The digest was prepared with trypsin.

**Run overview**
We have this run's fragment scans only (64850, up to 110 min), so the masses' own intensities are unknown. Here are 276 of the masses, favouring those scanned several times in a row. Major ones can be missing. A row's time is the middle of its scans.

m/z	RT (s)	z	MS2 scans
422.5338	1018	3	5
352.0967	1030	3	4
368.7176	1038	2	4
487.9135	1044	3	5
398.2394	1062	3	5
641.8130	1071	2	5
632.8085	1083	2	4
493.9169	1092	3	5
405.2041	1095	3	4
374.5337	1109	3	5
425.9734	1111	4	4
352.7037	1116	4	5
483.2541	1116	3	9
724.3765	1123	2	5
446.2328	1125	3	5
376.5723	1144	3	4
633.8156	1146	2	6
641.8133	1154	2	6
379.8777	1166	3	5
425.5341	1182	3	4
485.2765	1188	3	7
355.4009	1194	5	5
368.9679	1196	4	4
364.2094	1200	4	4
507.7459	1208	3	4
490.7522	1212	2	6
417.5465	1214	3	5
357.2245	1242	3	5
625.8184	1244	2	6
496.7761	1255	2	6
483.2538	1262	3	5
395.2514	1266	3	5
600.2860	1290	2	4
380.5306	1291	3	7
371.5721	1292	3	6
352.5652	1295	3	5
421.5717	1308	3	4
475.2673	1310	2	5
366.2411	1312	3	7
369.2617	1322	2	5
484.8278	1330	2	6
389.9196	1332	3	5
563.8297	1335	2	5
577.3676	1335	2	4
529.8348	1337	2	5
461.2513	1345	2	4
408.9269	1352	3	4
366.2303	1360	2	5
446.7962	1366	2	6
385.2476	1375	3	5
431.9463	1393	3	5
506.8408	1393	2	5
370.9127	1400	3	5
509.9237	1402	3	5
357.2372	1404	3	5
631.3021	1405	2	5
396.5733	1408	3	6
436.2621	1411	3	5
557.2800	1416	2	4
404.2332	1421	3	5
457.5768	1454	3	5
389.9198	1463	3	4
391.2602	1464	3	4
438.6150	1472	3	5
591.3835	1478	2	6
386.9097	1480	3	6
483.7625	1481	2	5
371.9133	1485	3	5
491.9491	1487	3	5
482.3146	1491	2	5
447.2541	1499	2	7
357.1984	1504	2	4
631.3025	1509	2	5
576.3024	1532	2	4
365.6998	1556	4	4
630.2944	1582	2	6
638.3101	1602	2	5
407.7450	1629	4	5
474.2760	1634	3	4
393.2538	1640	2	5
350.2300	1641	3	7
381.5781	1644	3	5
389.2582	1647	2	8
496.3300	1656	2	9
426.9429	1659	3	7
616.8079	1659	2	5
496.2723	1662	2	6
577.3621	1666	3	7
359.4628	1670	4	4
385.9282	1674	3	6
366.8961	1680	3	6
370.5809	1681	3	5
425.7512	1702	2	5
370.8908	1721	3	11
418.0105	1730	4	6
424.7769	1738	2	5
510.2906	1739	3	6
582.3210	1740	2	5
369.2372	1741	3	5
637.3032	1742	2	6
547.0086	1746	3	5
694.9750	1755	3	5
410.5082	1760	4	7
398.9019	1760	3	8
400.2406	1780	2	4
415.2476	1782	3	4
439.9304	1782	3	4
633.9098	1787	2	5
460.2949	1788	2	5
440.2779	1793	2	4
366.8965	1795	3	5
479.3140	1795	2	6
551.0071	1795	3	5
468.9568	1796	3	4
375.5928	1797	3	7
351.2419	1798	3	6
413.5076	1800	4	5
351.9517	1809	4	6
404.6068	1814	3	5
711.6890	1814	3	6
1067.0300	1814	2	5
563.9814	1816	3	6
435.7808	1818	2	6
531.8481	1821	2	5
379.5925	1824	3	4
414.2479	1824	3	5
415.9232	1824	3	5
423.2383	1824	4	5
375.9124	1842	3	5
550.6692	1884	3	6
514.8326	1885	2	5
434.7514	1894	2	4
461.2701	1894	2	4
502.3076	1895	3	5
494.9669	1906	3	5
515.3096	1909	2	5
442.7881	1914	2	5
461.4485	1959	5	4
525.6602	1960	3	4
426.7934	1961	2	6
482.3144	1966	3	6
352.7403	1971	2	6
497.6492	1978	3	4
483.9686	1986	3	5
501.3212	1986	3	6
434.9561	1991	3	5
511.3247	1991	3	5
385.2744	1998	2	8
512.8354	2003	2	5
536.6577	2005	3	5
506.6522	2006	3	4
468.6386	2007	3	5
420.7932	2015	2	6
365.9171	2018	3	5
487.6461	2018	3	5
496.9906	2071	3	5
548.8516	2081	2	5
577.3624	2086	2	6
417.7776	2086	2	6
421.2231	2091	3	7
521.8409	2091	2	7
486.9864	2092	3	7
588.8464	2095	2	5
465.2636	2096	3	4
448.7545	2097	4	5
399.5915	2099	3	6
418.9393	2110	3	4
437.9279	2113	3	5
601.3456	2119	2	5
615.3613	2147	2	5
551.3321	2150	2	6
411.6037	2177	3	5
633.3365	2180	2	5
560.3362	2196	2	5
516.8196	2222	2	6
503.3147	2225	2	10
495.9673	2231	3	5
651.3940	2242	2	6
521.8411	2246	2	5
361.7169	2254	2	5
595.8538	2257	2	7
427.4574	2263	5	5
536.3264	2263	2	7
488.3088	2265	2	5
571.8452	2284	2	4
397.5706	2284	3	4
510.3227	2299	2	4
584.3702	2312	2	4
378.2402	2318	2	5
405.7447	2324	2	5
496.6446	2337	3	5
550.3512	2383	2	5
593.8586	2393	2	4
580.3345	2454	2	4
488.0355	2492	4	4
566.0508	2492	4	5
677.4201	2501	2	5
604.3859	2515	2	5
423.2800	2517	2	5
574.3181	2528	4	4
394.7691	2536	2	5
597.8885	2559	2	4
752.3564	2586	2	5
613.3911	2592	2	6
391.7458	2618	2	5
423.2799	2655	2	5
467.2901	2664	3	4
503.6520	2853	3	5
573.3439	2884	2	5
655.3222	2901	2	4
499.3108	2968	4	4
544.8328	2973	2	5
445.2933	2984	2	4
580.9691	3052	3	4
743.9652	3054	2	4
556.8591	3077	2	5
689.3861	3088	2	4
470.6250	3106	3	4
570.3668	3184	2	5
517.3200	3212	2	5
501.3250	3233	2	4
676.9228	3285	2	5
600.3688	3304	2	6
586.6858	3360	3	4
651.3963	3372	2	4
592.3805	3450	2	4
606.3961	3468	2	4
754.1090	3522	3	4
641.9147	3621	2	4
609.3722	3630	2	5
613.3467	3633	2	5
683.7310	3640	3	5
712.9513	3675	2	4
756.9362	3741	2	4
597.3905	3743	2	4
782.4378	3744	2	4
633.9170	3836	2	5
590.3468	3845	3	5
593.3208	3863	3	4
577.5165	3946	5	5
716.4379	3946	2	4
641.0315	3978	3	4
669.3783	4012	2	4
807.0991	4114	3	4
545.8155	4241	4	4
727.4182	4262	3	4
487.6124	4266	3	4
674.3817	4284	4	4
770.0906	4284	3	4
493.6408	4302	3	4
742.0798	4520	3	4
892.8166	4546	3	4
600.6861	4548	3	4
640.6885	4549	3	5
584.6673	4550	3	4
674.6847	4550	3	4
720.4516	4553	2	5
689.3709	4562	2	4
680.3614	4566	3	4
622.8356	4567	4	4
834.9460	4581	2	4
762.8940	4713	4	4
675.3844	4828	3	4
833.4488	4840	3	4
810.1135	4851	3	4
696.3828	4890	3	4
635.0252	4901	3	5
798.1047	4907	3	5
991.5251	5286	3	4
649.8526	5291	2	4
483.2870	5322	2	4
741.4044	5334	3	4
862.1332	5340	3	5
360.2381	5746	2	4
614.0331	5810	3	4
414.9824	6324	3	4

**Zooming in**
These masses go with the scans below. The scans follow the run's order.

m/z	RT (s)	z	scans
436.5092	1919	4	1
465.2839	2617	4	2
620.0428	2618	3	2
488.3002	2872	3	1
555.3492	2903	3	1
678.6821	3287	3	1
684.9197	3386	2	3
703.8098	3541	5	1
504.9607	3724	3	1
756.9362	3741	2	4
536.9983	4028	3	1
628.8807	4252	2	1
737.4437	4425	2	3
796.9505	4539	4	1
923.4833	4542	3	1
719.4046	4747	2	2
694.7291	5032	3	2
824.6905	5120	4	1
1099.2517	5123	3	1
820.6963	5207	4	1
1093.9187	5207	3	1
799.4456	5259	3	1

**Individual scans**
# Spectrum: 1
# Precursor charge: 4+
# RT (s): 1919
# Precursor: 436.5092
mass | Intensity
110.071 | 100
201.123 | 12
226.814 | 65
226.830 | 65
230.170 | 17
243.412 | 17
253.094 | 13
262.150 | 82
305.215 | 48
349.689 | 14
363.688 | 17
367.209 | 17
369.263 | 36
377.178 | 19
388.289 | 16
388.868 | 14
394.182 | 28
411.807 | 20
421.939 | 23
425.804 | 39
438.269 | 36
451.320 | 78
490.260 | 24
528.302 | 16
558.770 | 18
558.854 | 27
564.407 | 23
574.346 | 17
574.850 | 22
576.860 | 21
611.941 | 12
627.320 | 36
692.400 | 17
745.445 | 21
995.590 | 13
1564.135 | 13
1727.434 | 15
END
Ranking:
1. (+304.21)-K(+304.21)LHEHIDSR, almost certain, 99%
Fragment ions: 110.071: imm H, 262.150: y2, 305.215: whole tag, 425.804: b2^2, 369.263: b1^2, 627.320: y5, 558.854: b4^2, 490.260: y4, 377.178: y3

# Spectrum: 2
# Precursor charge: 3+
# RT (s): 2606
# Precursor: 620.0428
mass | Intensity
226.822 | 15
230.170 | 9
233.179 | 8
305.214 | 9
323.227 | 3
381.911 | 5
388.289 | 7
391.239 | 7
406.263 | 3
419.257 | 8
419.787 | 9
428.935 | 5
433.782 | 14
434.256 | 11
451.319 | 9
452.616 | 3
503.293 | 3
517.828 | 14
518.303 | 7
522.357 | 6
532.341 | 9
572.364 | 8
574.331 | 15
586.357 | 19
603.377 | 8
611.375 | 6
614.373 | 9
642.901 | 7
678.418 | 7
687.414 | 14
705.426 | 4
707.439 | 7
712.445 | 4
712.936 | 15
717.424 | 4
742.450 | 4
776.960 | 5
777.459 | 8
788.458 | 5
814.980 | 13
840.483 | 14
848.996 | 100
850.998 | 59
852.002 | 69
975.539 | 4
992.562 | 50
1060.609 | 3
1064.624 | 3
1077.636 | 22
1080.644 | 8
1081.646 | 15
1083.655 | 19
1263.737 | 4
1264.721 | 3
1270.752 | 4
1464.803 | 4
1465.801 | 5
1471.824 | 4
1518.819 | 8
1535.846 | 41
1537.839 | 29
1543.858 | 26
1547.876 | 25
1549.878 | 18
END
Ranking:
1. (+304.21)-EK(+304.21)PAHLAQSIR, almost certain, 99%
Fragment ions: 992.562: y9, 586.357: b5^2, 574.331: y5, 712.936: y10^2, 517.828: b4^2, 433.782: b2^2, 687.414: y6, 434.256: b1, 305.214: whole tag, 614.373: precursor-17^3, 777.459: b9-18^2 M+1, 642.901: b6^2, 678.418: b7^2, 776.960: b9-18^2, 975.539: y9-17, 742.450: b8^2, 406.263: a1, 503.293: y4

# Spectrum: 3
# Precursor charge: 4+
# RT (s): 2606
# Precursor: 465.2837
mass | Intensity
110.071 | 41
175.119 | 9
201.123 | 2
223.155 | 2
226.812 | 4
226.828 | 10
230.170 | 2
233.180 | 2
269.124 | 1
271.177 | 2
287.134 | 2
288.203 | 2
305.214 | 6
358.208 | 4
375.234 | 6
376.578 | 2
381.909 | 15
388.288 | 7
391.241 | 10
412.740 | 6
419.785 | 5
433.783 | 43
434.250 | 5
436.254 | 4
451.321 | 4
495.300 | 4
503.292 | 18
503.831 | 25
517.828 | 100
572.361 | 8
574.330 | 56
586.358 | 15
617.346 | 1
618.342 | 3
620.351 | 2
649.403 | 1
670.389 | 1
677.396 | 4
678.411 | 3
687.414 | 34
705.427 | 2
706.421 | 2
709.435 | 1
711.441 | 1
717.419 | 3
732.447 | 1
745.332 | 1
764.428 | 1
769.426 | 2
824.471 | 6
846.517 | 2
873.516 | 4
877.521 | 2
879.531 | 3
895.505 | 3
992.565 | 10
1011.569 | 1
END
The same neutral mass as scan 2, in a different charge state and at about the same time. Shared peaks include that scan's b2^2, b4^2, b5^2, b7^2, y4, y5, y6 and y9.
Ranking:
1. (+304.21)-EK(+304.21)PAHLAQSIR, almost certain, 99%
Fragment ions: 517.828: b4^2, 574.330: y5, 433.783: b2^2, 110.071: imm H, 687.414: y6, 503.292: y4, 586.358: b5^2, 391.241: b5^3, 992.565: y9, 175.119: y1, 824.471: y7, 412.740: y7^2, 305.214: whole tag, 375.234: y3, 495.300: b8^3, 358.208: y3-17, 678.411: b7^2, 895.505: y8, 271.177: y2-17, 288.203: y2, 201.123: int(SI), 287.134: int(AQS), 670.389: y6-17, 269.124: int(AQS-18)

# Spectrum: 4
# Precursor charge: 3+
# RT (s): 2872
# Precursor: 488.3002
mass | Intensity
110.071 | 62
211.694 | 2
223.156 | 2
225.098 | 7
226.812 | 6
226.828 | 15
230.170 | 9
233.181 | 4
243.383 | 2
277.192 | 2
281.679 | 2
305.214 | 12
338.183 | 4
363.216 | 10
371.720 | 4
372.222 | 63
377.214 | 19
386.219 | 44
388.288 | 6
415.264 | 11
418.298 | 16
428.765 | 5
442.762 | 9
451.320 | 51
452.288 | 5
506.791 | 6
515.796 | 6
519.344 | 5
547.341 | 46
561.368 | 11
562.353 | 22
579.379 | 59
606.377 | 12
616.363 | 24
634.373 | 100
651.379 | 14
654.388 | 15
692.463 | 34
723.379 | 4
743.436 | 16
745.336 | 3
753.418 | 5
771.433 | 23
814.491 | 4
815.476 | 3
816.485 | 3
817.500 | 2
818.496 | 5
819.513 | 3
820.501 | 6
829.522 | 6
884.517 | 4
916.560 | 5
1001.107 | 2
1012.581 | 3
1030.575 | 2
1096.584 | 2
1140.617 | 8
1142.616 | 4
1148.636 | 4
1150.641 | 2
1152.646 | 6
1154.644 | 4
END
Ranking:
1. (+304.21)-LESHLQK(+304.21), almost certain, 99%
Fragment ions: 634.373: b3, 110.071: imm H, 579.379: y2, 451.320: y1, 547.341: b2, 386.219: b4^2, 692.463: y3, 616.363: b3-18, 771.433: b4, 562.353: y2-17, 377.214: b4-18^2, 743.436: a4, 418.298: b1, 606.377: a3, 305.214: whole tag, 415.264: y4^2, 561.368: y2-18, 442.762: b5^2, 225.098: int(SH), 506.791: b6^2, 829.522: y4, 753.418: b4-18, 519.344: a2, 916.560: y5, 338.183: int(SHL), 884.517: b5, 1012.581: b6, 281.679: y2-17^2

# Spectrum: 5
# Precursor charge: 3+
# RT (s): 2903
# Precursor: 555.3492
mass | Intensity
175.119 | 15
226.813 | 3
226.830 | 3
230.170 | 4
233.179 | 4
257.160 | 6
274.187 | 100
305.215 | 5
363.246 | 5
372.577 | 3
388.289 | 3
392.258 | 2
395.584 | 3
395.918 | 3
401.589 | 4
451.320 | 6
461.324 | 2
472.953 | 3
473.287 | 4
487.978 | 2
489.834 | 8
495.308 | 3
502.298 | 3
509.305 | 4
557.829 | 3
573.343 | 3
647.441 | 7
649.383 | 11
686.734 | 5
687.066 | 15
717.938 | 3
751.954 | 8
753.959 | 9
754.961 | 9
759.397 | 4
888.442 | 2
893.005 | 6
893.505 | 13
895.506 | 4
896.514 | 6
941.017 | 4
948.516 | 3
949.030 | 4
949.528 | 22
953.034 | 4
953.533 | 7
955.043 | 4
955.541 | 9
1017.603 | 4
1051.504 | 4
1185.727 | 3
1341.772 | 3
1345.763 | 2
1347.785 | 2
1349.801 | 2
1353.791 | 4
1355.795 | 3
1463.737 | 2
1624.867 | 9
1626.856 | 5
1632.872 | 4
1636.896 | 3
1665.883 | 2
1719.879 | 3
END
Ranking:
1. (+304.21)-LREVSQPVK(+304.21), highly likely, 85%
Fragment ions: 647.441: y3, 451.320: y1, 305.215: whole tag, 509.305: b6^2, 1017.603: b6, 557.829: b7^2
Probably mixed in: (+304.21)-K(+304.21)K(+304.21)YEQEIDVR, charge 4, m/z 555.83; its peaks: 175.119: y1, 274.187: y2, 502.298: y4, 759.397: y6, 888.442: y7, 1051.504: y8

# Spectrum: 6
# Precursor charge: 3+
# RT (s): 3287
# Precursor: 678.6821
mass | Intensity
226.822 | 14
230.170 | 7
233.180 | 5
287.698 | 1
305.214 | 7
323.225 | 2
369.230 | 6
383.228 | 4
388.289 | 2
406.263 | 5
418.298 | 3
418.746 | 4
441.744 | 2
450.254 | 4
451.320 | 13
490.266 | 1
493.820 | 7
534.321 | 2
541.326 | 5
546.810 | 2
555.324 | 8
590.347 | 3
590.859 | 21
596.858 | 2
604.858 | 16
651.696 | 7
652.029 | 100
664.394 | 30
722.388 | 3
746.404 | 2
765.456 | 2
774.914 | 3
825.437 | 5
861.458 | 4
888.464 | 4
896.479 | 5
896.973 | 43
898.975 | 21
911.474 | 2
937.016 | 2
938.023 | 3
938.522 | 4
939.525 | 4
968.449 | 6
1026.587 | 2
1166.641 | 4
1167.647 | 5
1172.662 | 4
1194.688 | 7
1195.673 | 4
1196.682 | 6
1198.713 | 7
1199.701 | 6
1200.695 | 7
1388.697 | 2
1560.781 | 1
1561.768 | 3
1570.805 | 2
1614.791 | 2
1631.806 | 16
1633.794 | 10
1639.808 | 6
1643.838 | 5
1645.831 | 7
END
Ranking: no reliable match

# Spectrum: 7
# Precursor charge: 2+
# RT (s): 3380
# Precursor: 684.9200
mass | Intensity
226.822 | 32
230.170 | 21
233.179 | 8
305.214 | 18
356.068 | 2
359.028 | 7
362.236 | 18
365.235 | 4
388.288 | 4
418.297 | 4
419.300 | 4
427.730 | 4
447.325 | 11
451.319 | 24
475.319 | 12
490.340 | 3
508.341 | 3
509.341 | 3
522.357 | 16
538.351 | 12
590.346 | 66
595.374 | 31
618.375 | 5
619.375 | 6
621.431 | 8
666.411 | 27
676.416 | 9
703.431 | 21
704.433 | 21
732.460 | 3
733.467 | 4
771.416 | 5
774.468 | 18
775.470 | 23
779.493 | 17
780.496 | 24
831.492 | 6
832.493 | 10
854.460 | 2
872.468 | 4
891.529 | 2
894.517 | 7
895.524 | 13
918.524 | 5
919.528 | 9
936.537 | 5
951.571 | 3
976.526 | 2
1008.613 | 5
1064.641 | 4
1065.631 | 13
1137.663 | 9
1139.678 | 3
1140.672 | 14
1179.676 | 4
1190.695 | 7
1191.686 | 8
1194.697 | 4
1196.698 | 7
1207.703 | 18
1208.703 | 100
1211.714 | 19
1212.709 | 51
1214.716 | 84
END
Ranking:
1. (+304.21)-GIDIAGSK(+304.21), highly likely, 95%
Fragment ions: 590.346: b3, 595.374: y3, 666.411: y4, 451.319: y1, 703.431: b4, 305.214: whole tag, 362.236: b1, 774.468: b5, 779.493: y5, 538.351: y2, 475.319: b2, 447.325: a2, 894.517: y6, 831.492: b6, 918.524: b7

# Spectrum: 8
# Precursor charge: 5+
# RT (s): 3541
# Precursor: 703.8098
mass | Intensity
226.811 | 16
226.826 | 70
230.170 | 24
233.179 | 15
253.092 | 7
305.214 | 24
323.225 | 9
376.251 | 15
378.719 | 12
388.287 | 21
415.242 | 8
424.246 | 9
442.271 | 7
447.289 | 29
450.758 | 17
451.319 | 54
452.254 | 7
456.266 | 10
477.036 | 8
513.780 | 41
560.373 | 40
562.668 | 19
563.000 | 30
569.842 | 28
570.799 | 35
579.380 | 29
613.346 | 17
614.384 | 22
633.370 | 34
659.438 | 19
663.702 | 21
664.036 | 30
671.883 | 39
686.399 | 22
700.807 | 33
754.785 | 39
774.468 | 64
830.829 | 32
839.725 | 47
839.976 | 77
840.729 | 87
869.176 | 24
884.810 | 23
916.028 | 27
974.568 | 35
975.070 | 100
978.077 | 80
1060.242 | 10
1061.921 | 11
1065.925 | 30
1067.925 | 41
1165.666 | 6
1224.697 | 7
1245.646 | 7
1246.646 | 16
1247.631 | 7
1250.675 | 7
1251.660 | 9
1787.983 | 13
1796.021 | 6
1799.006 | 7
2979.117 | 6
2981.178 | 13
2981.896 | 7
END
Ranking:
1. (+304.21)-AALVDHDNIK(+304.21)STDISVK(+304.21)TDQK(+304.21), almost certain, 99%
Fragment ions: 774.468: b5, 451.319: y1, 513.780: b7^2, 560.373: b3, 754.785: y12^3, 570.799: b8^2, 664.036: b13^3 M+1, 563.000: b10^3 M+1, 579.380: y2, 447.289: b2, 305.214: whole tag, 614.384: y5^2, 663.702: b13^3, 659.438: b4, 562.668: b10^3, 376.251: b1, 456.266: b6^2

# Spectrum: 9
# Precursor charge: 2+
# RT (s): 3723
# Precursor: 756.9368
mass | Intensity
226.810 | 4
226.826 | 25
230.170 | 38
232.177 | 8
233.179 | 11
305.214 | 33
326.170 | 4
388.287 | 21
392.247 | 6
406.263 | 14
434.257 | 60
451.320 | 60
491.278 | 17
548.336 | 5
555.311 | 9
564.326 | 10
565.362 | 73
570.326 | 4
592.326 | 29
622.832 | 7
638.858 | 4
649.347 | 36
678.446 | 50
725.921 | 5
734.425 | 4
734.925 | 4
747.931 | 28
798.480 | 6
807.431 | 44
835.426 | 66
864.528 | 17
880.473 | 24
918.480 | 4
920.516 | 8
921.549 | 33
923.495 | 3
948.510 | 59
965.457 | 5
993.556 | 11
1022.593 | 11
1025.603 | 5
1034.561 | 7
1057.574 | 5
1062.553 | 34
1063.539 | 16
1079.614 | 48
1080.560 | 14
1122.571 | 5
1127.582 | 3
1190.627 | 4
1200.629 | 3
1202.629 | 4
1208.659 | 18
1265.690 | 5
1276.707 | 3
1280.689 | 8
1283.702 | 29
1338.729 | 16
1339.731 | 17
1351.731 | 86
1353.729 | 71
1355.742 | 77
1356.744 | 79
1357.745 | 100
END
Ranking:
1. (+304.21)-EGTGWLNK(+304.21), almost certain, 99%
Fragment ions: 565.362: y2, 835.426: b5, 434.257: b1, 451.320: y1, 948.510: b6, 678.446: y3, 1079.614: y7, 807.431: a5, 649.347: b4, 1062.553: b7, 921.549: y5, 305.214: whole tag, 592.326: b3, 747.931: precursor-18^2, 491.278: b2, 864.528: y4, 406.263: a1, 1022.593: y6, 564.326: a3, 920.516: a6, 1034.561: a7, 548.336: y2-17

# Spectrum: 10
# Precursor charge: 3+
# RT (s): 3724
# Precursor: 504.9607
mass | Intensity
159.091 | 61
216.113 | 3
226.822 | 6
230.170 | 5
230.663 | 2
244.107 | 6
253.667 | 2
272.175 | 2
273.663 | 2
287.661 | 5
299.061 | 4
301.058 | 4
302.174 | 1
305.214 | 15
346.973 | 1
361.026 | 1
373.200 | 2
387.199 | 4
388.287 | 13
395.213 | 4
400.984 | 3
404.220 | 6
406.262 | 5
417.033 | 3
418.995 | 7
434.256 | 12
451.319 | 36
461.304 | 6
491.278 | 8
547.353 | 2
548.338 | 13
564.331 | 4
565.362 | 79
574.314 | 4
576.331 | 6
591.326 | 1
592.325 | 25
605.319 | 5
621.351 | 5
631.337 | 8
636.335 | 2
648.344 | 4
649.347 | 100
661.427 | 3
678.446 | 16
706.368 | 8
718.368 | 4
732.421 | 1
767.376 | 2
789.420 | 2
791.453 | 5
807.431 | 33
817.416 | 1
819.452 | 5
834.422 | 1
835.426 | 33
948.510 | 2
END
The same neutral mass as scan 9, in a different charge state and at about the same time. The peaks in common include scan 9's b2, b3, b4, b5, b6, y1, y2 and y3.
Ranking:
1. (+304.21)-EGTGWLNK(+304.21), almost certain, 99%
Fragment ions: 649.347: b4, 565.362: y2, 159.091: imm W, 451.319: y1, 807.431: a5, 835.426: b5, 592.325: b3, 678.446: y3, 305.214: whole tag, 548.338: y2-17, 434.256: b1, 631.337: b4-18, 491.278: b2, 244.107: int(GW), 621.351: a4, 406.262: a1, 564.331: a3, 574.314: b3-18, 216.113: int(GW-28), 547.353: y2-18, 948.510: b6, 817.416: b5-18

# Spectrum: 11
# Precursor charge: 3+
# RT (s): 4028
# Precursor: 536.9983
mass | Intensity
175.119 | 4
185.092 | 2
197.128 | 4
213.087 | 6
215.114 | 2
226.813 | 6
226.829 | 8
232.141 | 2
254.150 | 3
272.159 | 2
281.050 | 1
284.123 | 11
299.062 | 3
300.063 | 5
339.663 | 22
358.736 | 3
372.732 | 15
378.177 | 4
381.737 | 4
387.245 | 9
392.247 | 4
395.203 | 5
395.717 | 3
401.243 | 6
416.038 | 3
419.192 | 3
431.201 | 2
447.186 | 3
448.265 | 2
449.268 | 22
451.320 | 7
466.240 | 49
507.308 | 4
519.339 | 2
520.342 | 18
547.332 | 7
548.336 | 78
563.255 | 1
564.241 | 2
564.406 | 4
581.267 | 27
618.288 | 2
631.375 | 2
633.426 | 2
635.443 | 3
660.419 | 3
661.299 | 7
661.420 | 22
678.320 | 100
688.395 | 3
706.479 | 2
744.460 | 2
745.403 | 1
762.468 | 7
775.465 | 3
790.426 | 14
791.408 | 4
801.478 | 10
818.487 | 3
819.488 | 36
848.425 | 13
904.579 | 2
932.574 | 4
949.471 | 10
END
Ranking:
1. (+304.21)-TTPADIAALK(+304.21), highly likely, 90%
Fragment ions: 790.426: b5, 451.320: y1, 507.308: b2, 564.406: y2, 635.443: y3, 706.479: y4

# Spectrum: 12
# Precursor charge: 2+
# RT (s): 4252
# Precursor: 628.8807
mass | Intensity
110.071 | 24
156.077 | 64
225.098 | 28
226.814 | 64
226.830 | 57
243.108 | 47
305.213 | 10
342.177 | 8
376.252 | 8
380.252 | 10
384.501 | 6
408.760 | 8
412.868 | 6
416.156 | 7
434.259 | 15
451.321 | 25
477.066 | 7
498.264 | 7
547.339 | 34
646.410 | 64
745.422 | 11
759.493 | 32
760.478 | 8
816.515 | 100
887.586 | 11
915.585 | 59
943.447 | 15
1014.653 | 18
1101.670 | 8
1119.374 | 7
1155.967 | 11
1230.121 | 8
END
Ranking:
1. (+304.21)-ELVLGVVSH, almost certain, 99%
Fragment ions: 816.515: b5, 646.410: b3, 156.077: y1, 915.585: b6, 243.108: y2, 547.339: b2, 759.493: b4, 225.098: y2-18, 110.071: imm H, 1014.653: b7, 434.259: b1, 887.586: a6, 305.213: whole tag, 342.177: y3, 1101.670: b8, 498.264: y5

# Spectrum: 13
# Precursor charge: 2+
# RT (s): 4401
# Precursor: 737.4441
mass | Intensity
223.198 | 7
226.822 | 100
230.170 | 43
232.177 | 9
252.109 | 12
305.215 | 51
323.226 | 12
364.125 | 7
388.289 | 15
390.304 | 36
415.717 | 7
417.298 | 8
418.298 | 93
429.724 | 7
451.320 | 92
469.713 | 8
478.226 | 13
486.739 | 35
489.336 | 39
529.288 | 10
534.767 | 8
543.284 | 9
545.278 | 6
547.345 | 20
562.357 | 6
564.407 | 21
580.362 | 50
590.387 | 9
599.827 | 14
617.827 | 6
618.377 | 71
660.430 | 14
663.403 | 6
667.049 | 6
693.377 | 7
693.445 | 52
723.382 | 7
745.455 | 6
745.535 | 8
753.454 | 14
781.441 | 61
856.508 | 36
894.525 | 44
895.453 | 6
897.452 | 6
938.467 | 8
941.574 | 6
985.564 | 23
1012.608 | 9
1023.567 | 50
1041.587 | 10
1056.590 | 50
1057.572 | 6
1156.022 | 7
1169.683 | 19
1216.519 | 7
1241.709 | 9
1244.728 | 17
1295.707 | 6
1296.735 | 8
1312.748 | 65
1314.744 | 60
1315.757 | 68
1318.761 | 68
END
Ranking:
1. (+304.21)-LAEYLEK(+304.21), almost certain, 99%
Fragment ions: 418.298: b1, 451.320: y1, 618.377: b3, 781.441: b4, 693.445: y3, 305.215: whole tag, 1056.590: y6, 580.362: y2, 1023.567: b6, 894.525: b5, 489.336: b2, 856.508: y4, 390.304: a1, 590.387: a3, 562.357: y2-18

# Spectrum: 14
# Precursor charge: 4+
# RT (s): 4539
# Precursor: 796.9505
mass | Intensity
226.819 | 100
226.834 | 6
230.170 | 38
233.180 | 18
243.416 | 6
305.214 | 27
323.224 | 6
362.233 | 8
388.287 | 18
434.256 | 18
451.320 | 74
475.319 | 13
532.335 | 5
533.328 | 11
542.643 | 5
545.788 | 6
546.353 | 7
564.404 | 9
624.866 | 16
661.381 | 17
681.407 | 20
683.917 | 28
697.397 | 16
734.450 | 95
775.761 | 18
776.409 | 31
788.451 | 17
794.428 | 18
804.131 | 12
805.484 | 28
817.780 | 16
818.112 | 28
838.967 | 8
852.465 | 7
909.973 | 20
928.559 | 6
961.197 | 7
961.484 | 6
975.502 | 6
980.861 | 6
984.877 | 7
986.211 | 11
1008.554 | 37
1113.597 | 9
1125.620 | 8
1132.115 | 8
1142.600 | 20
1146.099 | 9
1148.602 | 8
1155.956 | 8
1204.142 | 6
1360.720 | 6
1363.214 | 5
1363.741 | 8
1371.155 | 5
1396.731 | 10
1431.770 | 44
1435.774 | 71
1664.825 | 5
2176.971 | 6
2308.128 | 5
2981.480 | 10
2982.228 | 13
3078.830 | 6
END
Ranking:
1. (+304.21)-GLADDANK(+304.21)YFDEK(+304.21)APWK(+304.21), almost certain, 99%
Fragment ions: 734.450: y3, 451.320: y1, 776.409: b5, 805.484: y4, 683.917: y6^2, 818.112: b14^3 M+1, 305.214: whole tag, 909.973: b11^2, 661.381: b4, 788.451: y4-17, 817.780: b14^3, 697.397: b8^2, 475.319: b2, 362.233: b1, 852.465: b10^2, 546.353: b3, 961.484: b7

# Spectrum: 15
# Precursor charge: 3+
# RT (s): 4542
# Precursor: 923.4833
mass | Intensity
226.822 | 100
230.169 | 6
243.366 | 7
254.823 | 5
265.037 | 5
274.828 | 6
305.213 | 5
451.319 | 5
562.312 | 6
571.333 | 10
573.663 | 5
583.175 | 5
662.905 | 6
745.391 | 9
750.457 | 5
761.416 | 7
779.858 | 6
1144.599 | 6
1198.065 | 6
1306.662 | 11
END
Ranking: unassigned

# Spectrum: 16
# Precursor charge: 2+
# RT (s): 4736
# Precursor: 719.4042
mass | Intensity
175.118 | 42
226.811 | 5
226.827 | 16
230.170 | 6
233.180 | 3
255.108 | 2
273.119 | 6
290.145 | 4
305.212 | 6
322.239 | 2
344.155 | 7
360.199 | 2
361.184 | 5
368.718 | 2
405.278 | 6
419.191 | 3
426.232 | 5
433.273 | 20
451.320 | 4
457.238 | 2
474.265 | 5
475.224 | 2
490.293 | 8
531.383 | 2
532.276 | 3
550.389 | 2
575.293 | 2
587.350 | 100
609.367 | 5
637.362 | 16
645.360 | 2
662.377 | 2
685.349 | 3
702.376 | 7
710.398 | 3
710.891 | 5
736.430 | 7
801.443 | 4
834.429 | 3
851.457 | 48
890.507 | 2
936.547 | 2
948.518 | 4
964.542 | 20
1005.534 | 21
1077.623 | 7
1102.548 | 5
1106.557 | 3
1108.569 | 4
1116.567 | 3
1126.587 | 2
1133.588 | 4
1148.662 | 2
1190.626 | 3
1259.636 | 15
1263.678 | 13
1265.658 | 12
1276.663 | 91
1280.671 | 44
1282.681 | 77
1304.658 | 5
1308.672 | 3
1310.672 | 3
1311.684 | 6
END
Ranking:
1. (+304.21)-QGFVDLLADR, almost certain, 99%
Fragment ions: 587.350: y5, 851.457: b5, 175.118: y1, 1005.534: y9, 433.273: b1, 964.542: b6, 637.362: b3, 1263.678: b9, 490.293: b2, 736.430: b4, 1077.623: b7, 344.155: y3-17, 702.376: y6, 273.119: y2-17, 405.278: a1, 305.212: whole tag, 361.184: y3, 474.265: y4, 609.367: a3, 710.891: precursor-17^2, 801.443: y7, 948.518: y8, 290.145: y2, 685.349: y6-17, 710.398: precursor-18^2, 419.191: int(GFVD), 834.429: b5-17, 457.238: y4-17, 936.547: a6, 1148.662: b8

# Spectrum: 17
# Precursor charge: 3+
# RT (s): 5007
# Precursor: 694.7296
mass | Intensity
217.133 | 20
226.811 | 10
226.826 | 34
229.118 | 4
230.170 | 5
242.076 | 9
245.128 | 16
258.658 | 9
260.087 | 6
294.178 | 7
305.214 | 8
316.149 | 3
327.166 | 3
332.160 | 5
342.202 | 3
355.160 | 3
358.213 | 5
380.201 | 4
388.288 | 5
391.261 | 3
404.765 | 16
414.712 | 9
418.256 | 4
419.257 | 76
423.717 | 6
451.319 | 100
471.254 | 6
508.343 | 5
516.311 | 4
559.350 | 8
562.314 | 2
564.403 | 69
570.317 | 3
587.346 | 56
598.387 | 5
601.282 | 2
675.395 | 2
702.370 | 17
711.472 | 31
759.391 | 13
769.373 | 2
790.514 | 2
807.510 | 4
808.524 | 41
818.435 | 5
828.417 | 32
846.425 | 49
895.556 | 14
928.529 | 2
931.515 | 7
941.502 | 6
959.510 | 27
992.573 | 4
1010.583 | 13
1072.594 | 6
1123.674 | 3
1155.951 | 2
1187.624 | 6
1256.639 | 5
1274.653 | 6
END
Ranking:
1. (+304.21)-NPAN(+0.98)GSLLDSPFLK(+304.21), almost certain, 99%
Fragment ions: 451.319: y1, 419.257: b1, 564.403: y2, 587.346: b3, 846.425: b6, 808.524: y4, 828.417: b6-18, 711.472: y3, 959.510: b7, 217.133: int(PF-28), 702.370: b4, 404.765: y4^2, 245.128: int(PF), 895.556: y5, 759.391: b5, 1010.583: y6, 242.076: int(N(+0.98)GS-18), 305.214: whole tag, 559.350: a3, 931.515: a7, 941.502: b7-18, 1187.624: b9, 1072.594: b8, 1274.653: b10, 260.087: int(N(+0.98)GS), 818.435: a6, 1256.639: b10-18, 332.160: int(SPF), 358.213: int(PFL), 229.118: int(LD), 516.311: b2, 992.573: y6-18, 316.149: int(LDS), 342.202: int(LLD), 1123.674: y7, 391.261: a1, 570.317: b3-17, 790.514: y4-18

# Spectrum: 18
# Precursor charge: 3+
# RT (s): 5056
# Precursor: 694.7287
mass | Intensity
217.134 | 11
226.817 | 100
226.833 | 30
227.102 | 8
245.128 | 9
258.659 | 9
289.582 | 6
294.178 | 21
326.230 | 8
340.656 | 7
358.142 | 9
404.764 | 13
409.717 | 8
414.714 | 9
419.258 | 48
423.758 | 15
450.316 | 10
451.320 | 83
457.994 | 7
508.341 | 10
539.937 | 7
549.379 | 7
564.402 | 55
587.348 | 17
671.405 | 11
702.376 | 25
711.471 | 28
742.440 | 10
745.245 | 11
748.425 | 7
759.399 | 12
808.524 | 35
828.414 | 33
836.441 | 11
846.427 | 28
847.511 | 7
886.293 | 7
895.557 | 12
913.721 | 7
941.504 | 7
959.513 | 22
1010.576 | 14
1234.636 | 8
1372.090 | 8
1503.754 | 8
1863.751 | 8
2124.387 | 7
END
Same precursor as scan 17. Shared peaks include scan 17's b7, y1, y2, y3, y4, y4^2, y5 and y6.
Ranking:
1. (+304.21)-NPAN(+0.98)GSLLDSPFLK(+304.21), almost certain, 99%
Fragment ions: 451.320: y1, 564.402: y2, 419.258: b1, 808.524: y4, 828.414: b6-18, 711.471: y3, 846.427: b6, 702.376: b4, 959.513: b7, 587.348: b3, 1010.576: y6, 404.764: y4^2, 895.557: y5, 759.399: b5, 217.134: int(PF-28), 245.128: int(PF), 748.425: y11^2, 941.504: b7-18

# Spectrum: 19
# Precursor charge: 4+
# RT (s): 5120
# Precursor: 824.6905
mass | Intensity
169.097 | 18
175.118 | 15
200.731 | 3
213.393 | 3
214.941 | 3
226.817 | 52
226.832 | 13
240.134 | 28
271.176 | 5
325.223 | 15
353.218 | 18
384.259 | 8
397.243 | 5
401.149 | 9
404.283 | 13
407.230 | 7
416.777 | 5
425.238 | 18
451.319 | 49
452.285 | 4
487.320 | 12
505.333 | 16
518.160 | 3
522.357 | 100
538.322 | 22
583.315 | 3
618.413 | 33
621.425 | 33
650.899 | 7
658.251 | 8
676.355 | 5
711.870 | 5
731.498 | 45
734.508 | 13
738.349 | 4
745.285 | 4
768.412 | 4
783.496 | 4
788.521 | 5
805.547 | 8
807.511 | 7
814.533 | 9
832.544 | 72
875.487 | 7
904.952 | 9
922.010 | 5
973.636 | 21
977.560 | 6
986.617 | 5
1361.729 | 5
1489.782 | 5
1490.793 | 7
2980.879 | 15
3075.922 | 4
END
Ranking:
1. (+304.21)-VTILTPGMDEQGNM(+15.99)SEEGIPAALVAK(+304.21), almost certain, 98%
Fragment ions: 522.357: y2, 832.544: b5, 451.319: y1, 731.498: b4, 621.425: y3, 618.413: b3, 240.134: int(PAA), 973.636: y7, 353.218: int(IPAA), 169.097: int(PA), 505.333: b2, 734.508: y4, 404.283: b1, 487.320: y7^2, 401.149: int(PGMD), 814.533: b5-18, 805.547: y5, 658.251: int(PGMDEQ), 1490.793: b11 M+1, 986.617: b7, 1361.729: b10, 1489.782: b11, 788.521: y5-17, 452.285: int(PAALV)

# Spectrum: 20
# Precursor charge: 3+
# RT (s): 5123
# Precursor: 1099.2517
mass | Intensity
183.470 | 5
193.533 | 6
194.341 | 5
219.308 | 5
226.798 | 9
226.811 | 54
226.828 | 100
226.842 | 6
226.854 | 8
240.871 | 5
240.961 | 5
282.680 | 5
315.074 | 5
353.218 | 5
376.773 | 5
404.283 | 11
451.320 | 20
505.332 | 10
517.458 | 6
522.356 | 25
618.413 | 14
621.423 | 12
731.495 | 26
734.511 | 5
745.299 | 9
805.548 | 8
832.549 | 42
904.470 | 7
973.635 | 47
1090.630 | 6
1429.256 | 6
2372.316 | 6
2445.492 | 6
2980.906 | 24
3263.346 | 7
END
Same neutral mass as scan 19, in a different charge state and at about the same time. A modification may sit on another residue here, which would move the fragments between the two sites. Recurring here: that scan's b4, b5, y1, y2, y3, y4, y5 and y7.
Ranking:
1. (+304.21)-VTILTPGM(+15.99)DEQGNMSEEGIPAALVAK(+304.21), about even, 55%
2. (+304.21)-VTILTPGMDEQGNM(+15.99)SEEGIPAALVAK(+304.21), less likely, 30%
Too few site-determining ions to place the modification firmly.
Fragment ions (best match): 973.635: y7, 832.549: b5, 731.495: b4, 522.356: y2, 451.320: y1, 618.413: b3, 621.423: y3, 404.283: b1, 505.332: b2, 805.548: y5, 353.218: int(IPAA), 734.511: y4

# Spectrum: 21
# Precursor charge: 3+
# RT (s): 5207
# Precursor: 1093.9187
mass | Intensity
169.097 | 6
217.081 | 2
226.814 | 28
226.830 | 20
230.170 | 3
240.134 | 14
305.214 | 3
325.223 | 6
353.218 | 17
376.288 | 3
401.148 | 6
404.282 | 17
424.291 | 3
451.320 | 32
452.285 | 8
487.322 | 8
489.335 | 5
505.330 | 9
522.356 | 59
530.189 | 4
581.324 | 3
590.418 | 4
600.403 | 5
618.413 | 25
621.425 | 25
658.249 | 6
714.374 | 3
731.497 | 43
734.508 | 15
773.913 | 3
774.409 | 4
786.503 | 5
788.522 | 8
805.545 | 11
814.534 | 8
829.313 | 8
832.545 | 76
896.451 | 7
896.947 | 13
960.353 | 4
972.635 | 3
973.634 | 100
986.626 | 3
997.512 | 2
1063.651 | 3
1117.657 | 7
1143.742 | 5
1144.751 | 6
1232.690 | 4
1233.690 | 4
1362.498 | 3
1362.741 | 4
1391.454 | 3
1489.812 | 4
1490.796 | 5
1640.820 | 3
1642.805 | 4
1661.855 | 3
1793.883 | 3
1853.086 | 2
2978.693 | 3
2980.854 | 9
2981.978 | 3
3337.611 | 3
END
Compared with scan 19, this peptide measures about 16.00 Da lighter. The peaks in common include scan 19's b7, y1, y2, y3, y4, y5, y7 and y7^2.
Ranking:
1. (+304.21)-VTILTPGMDEQGNMSEEGIPAALVAK(+304.21), almost certain, 99%
Fragment ions: 973.634: y7, 832.545: b5, 522.356: y2, 731.497: b4, 451.320: y1, 618.413: b3, 621.425: y3, 353.218: int(IPAA), 404.282: b1, 734.508: y4, 240.134: int(PAA), 805.545: y5, 505.330: b2, 814.534: b5-18, 788.522: y5-17, 487.322: y7^2, 452.285: int(PAALV), 1117.657: b8, 1144.751: y9 M+1, 169.097: int(PA), 658.249: int(PGMDEQ), 401.148: int(PGMD), 600.403: b3-18, 1143.742: y9, 530.189: int(PGMDE), 1233.690: b9 M+1, 1232.690: b9, 590.418: a3, 986.626: b7, 376.288: a1, 305.214: whole tag, 217.081: int(SE)

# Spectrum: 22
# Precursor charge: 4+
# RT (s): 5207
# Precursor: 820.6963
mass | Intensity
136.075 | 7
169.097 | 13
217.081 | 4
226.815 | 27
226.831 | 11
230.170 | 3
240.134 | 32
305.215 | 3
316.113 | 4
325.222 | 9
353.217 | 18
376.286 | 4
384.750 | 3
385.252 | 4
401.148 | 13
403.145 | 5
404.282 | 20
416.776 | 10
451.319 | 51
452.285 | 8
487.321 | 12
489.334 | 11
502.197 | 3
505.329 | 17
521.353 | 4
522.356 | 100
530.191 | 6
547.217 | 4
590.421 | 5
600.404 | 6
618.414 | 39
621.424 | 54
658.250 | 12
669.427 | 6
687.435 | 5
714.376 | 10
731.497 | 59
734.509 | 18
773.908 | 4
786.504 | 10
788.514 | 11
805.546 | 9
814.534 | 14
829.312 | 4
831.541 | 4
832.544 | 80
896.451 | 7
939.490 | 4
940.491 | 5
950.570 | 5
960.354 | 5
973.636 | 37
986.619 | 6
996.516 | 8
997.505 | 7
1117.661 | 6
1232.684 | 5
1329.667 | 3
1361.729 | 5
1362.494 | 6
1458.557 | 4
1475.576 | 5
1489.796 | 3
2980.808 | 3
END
Same neutral mass as scan 21, at another charge and at about the same time. Recurring here: scan 21's b9, y1, y2, y3, y4, y5, y7 and y7^2.
Ranking:
1. (+304.21)-VTILTPGMDEQGNMSEEGIPAALVAK(+304.21), highly likely, 90%
Fragment ions: 522.356: y2, 832.544: b5, 731.497: b4, 621.424: y3, 451.319: y1, 618.414: b3, 973.636: y7, 240.134: int(PAA), 404.282: b1, 353.217: int(IPAA), 734.509: y4, 505.329: b2, 814.534: b5-18, 169.097: int(PA), 401.148: int(PGMD), 658.250: int(PGMDEQ), 487.321: y7^2, 788.514: y5-17, 805.546: y5, 452.285: int(PAALV), 530.191: int(PGMDE), 1117.661: b8, 600.404: b3-18, 986.619: b7, 1232.684: b9, 403.145: int(SEEG), 1361.729: b10, 590.421: a3, 376.286: a1, 217.081: int(SE), 316.113: int(EEG), 1489.796: b11, 305.215: whole tag

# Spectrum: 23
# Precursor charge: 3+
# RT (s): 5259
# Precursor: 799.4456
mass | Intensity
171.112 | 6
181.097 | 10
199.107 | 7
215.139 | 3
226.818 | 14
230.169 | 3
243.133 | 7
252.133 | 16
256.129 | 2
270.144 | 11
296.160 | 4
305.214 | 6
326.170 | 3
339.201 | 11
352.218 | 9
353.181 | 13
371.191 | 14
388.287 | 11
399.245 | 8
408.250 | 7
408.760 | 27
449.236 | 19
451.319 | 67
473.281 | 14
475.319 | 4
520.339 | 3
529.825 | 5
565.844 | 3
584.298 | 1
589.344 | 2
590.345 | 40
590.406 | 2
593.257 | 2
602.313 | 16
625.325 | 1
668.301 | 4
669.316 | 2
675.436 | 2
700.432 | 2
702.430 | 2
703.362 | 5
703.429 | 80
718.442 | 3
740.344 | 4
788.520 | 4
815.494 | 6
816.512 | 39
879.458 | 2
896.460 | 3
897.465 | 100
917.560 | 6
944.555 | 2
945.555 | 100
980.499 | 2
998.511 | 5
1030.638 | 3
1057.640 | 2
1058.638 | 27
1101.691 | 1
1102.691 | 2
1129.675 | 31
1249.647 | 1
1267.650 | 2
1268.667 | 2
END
Ranking:
1. (+304.21)-GLDLLEIAPTATPPTC(+47.98)K(+304.21), highly likely, 90%
Fragment ions: 945.555: b6, 897.465: y5, 703.429: b4, 451.319: y1, 590.345: b3, 816.512: b5, 1129.675: b8, 1058.638: b7, 449.236: y5^2, 602.313: y2, 252.133: int(APT-18), 371.191: int(PTAT), 270.144: int(APT), 181.097: int(PT-18), 243.133: int(LE), 199.107: int(PT), 917.560: a6, 305.214: whole tag, 171.112: int(PT-28), 998.511: y6, 703.362: y3, 475.319: b2, 296.160: int(TPP), 788.520: a5, 1030.638: a7, 215.139: int(LE-28), 675.436: a4, 879.458: y5-18, 1267.650: y9, 980.499: y6-18, 625.325: y9-18^2, 584.298: y2-18, 1249.647: y9-18

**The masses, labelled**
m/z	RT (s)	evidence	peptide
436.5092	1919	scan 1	(+304.21)-K(+304.21)LHEHIDSR
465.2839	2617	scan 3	(+304.21)-EK(+304.21)PAHLAQSIR
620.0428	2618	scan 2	(+304.21)-EK(+304.21)PAHLAQSIR
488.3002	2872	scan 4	(+304.21)-LESHLQK(+304.21)
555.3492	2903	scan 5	(+304.21)-LREVSQPVK(+304.21)
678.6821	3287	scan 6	unknown
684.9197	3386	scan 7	(+304.21)-GIDIAGSK(+304.21)
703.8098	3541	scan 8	(+304.21)-AALVDHDNIK(+304.21)STDISVK(+304.21)TDQK(+304.21)
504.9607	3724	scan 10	(+304.21)-EGTGWLNK(+304.21)
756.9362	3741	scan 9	(+304.21)-EGTGWLNK(+304.21)
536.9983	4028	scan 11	(+304.21)-TTPADIAALK(+304.21)
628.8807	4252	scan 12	(+304.21)-ELVLGVVSH
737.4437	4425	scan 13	(+304.21)-LAEYLEK(+304.21)
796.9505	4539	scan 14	(+304.21)-GLADDANK(+304.21)YFDEK(+304.21)APWK(+304.21)
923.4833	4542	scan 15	unknown
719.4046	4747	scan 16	(+304.21)-QGFVDLLADR
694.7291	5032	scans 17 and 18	(+304.21)-NPAN(+0.98)GSLLDSPFLK(+304.21)
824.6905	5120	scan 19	(+304.21)-VTILTPGMDEQGNM(+15.99)SEEGIPAALVAK(+304.21)
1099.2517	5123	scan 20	(+304.21)-VTILTPGM(+15.99)DEQGNMSEEGIPAALVAK(+304.21) (site uncertain)
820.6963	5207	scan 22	(+304.21)-VTILTPGMDEQGNMSEEGIPAALVAK(+304.21)
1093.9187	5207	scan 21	(+304.21)-VTILTPGMDEQGNMSEEGIPAALVAK(+304.21)
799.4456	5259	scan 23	(+304.21)-GLDLLEIAPTATPPTC(+47.98)K(+304.21)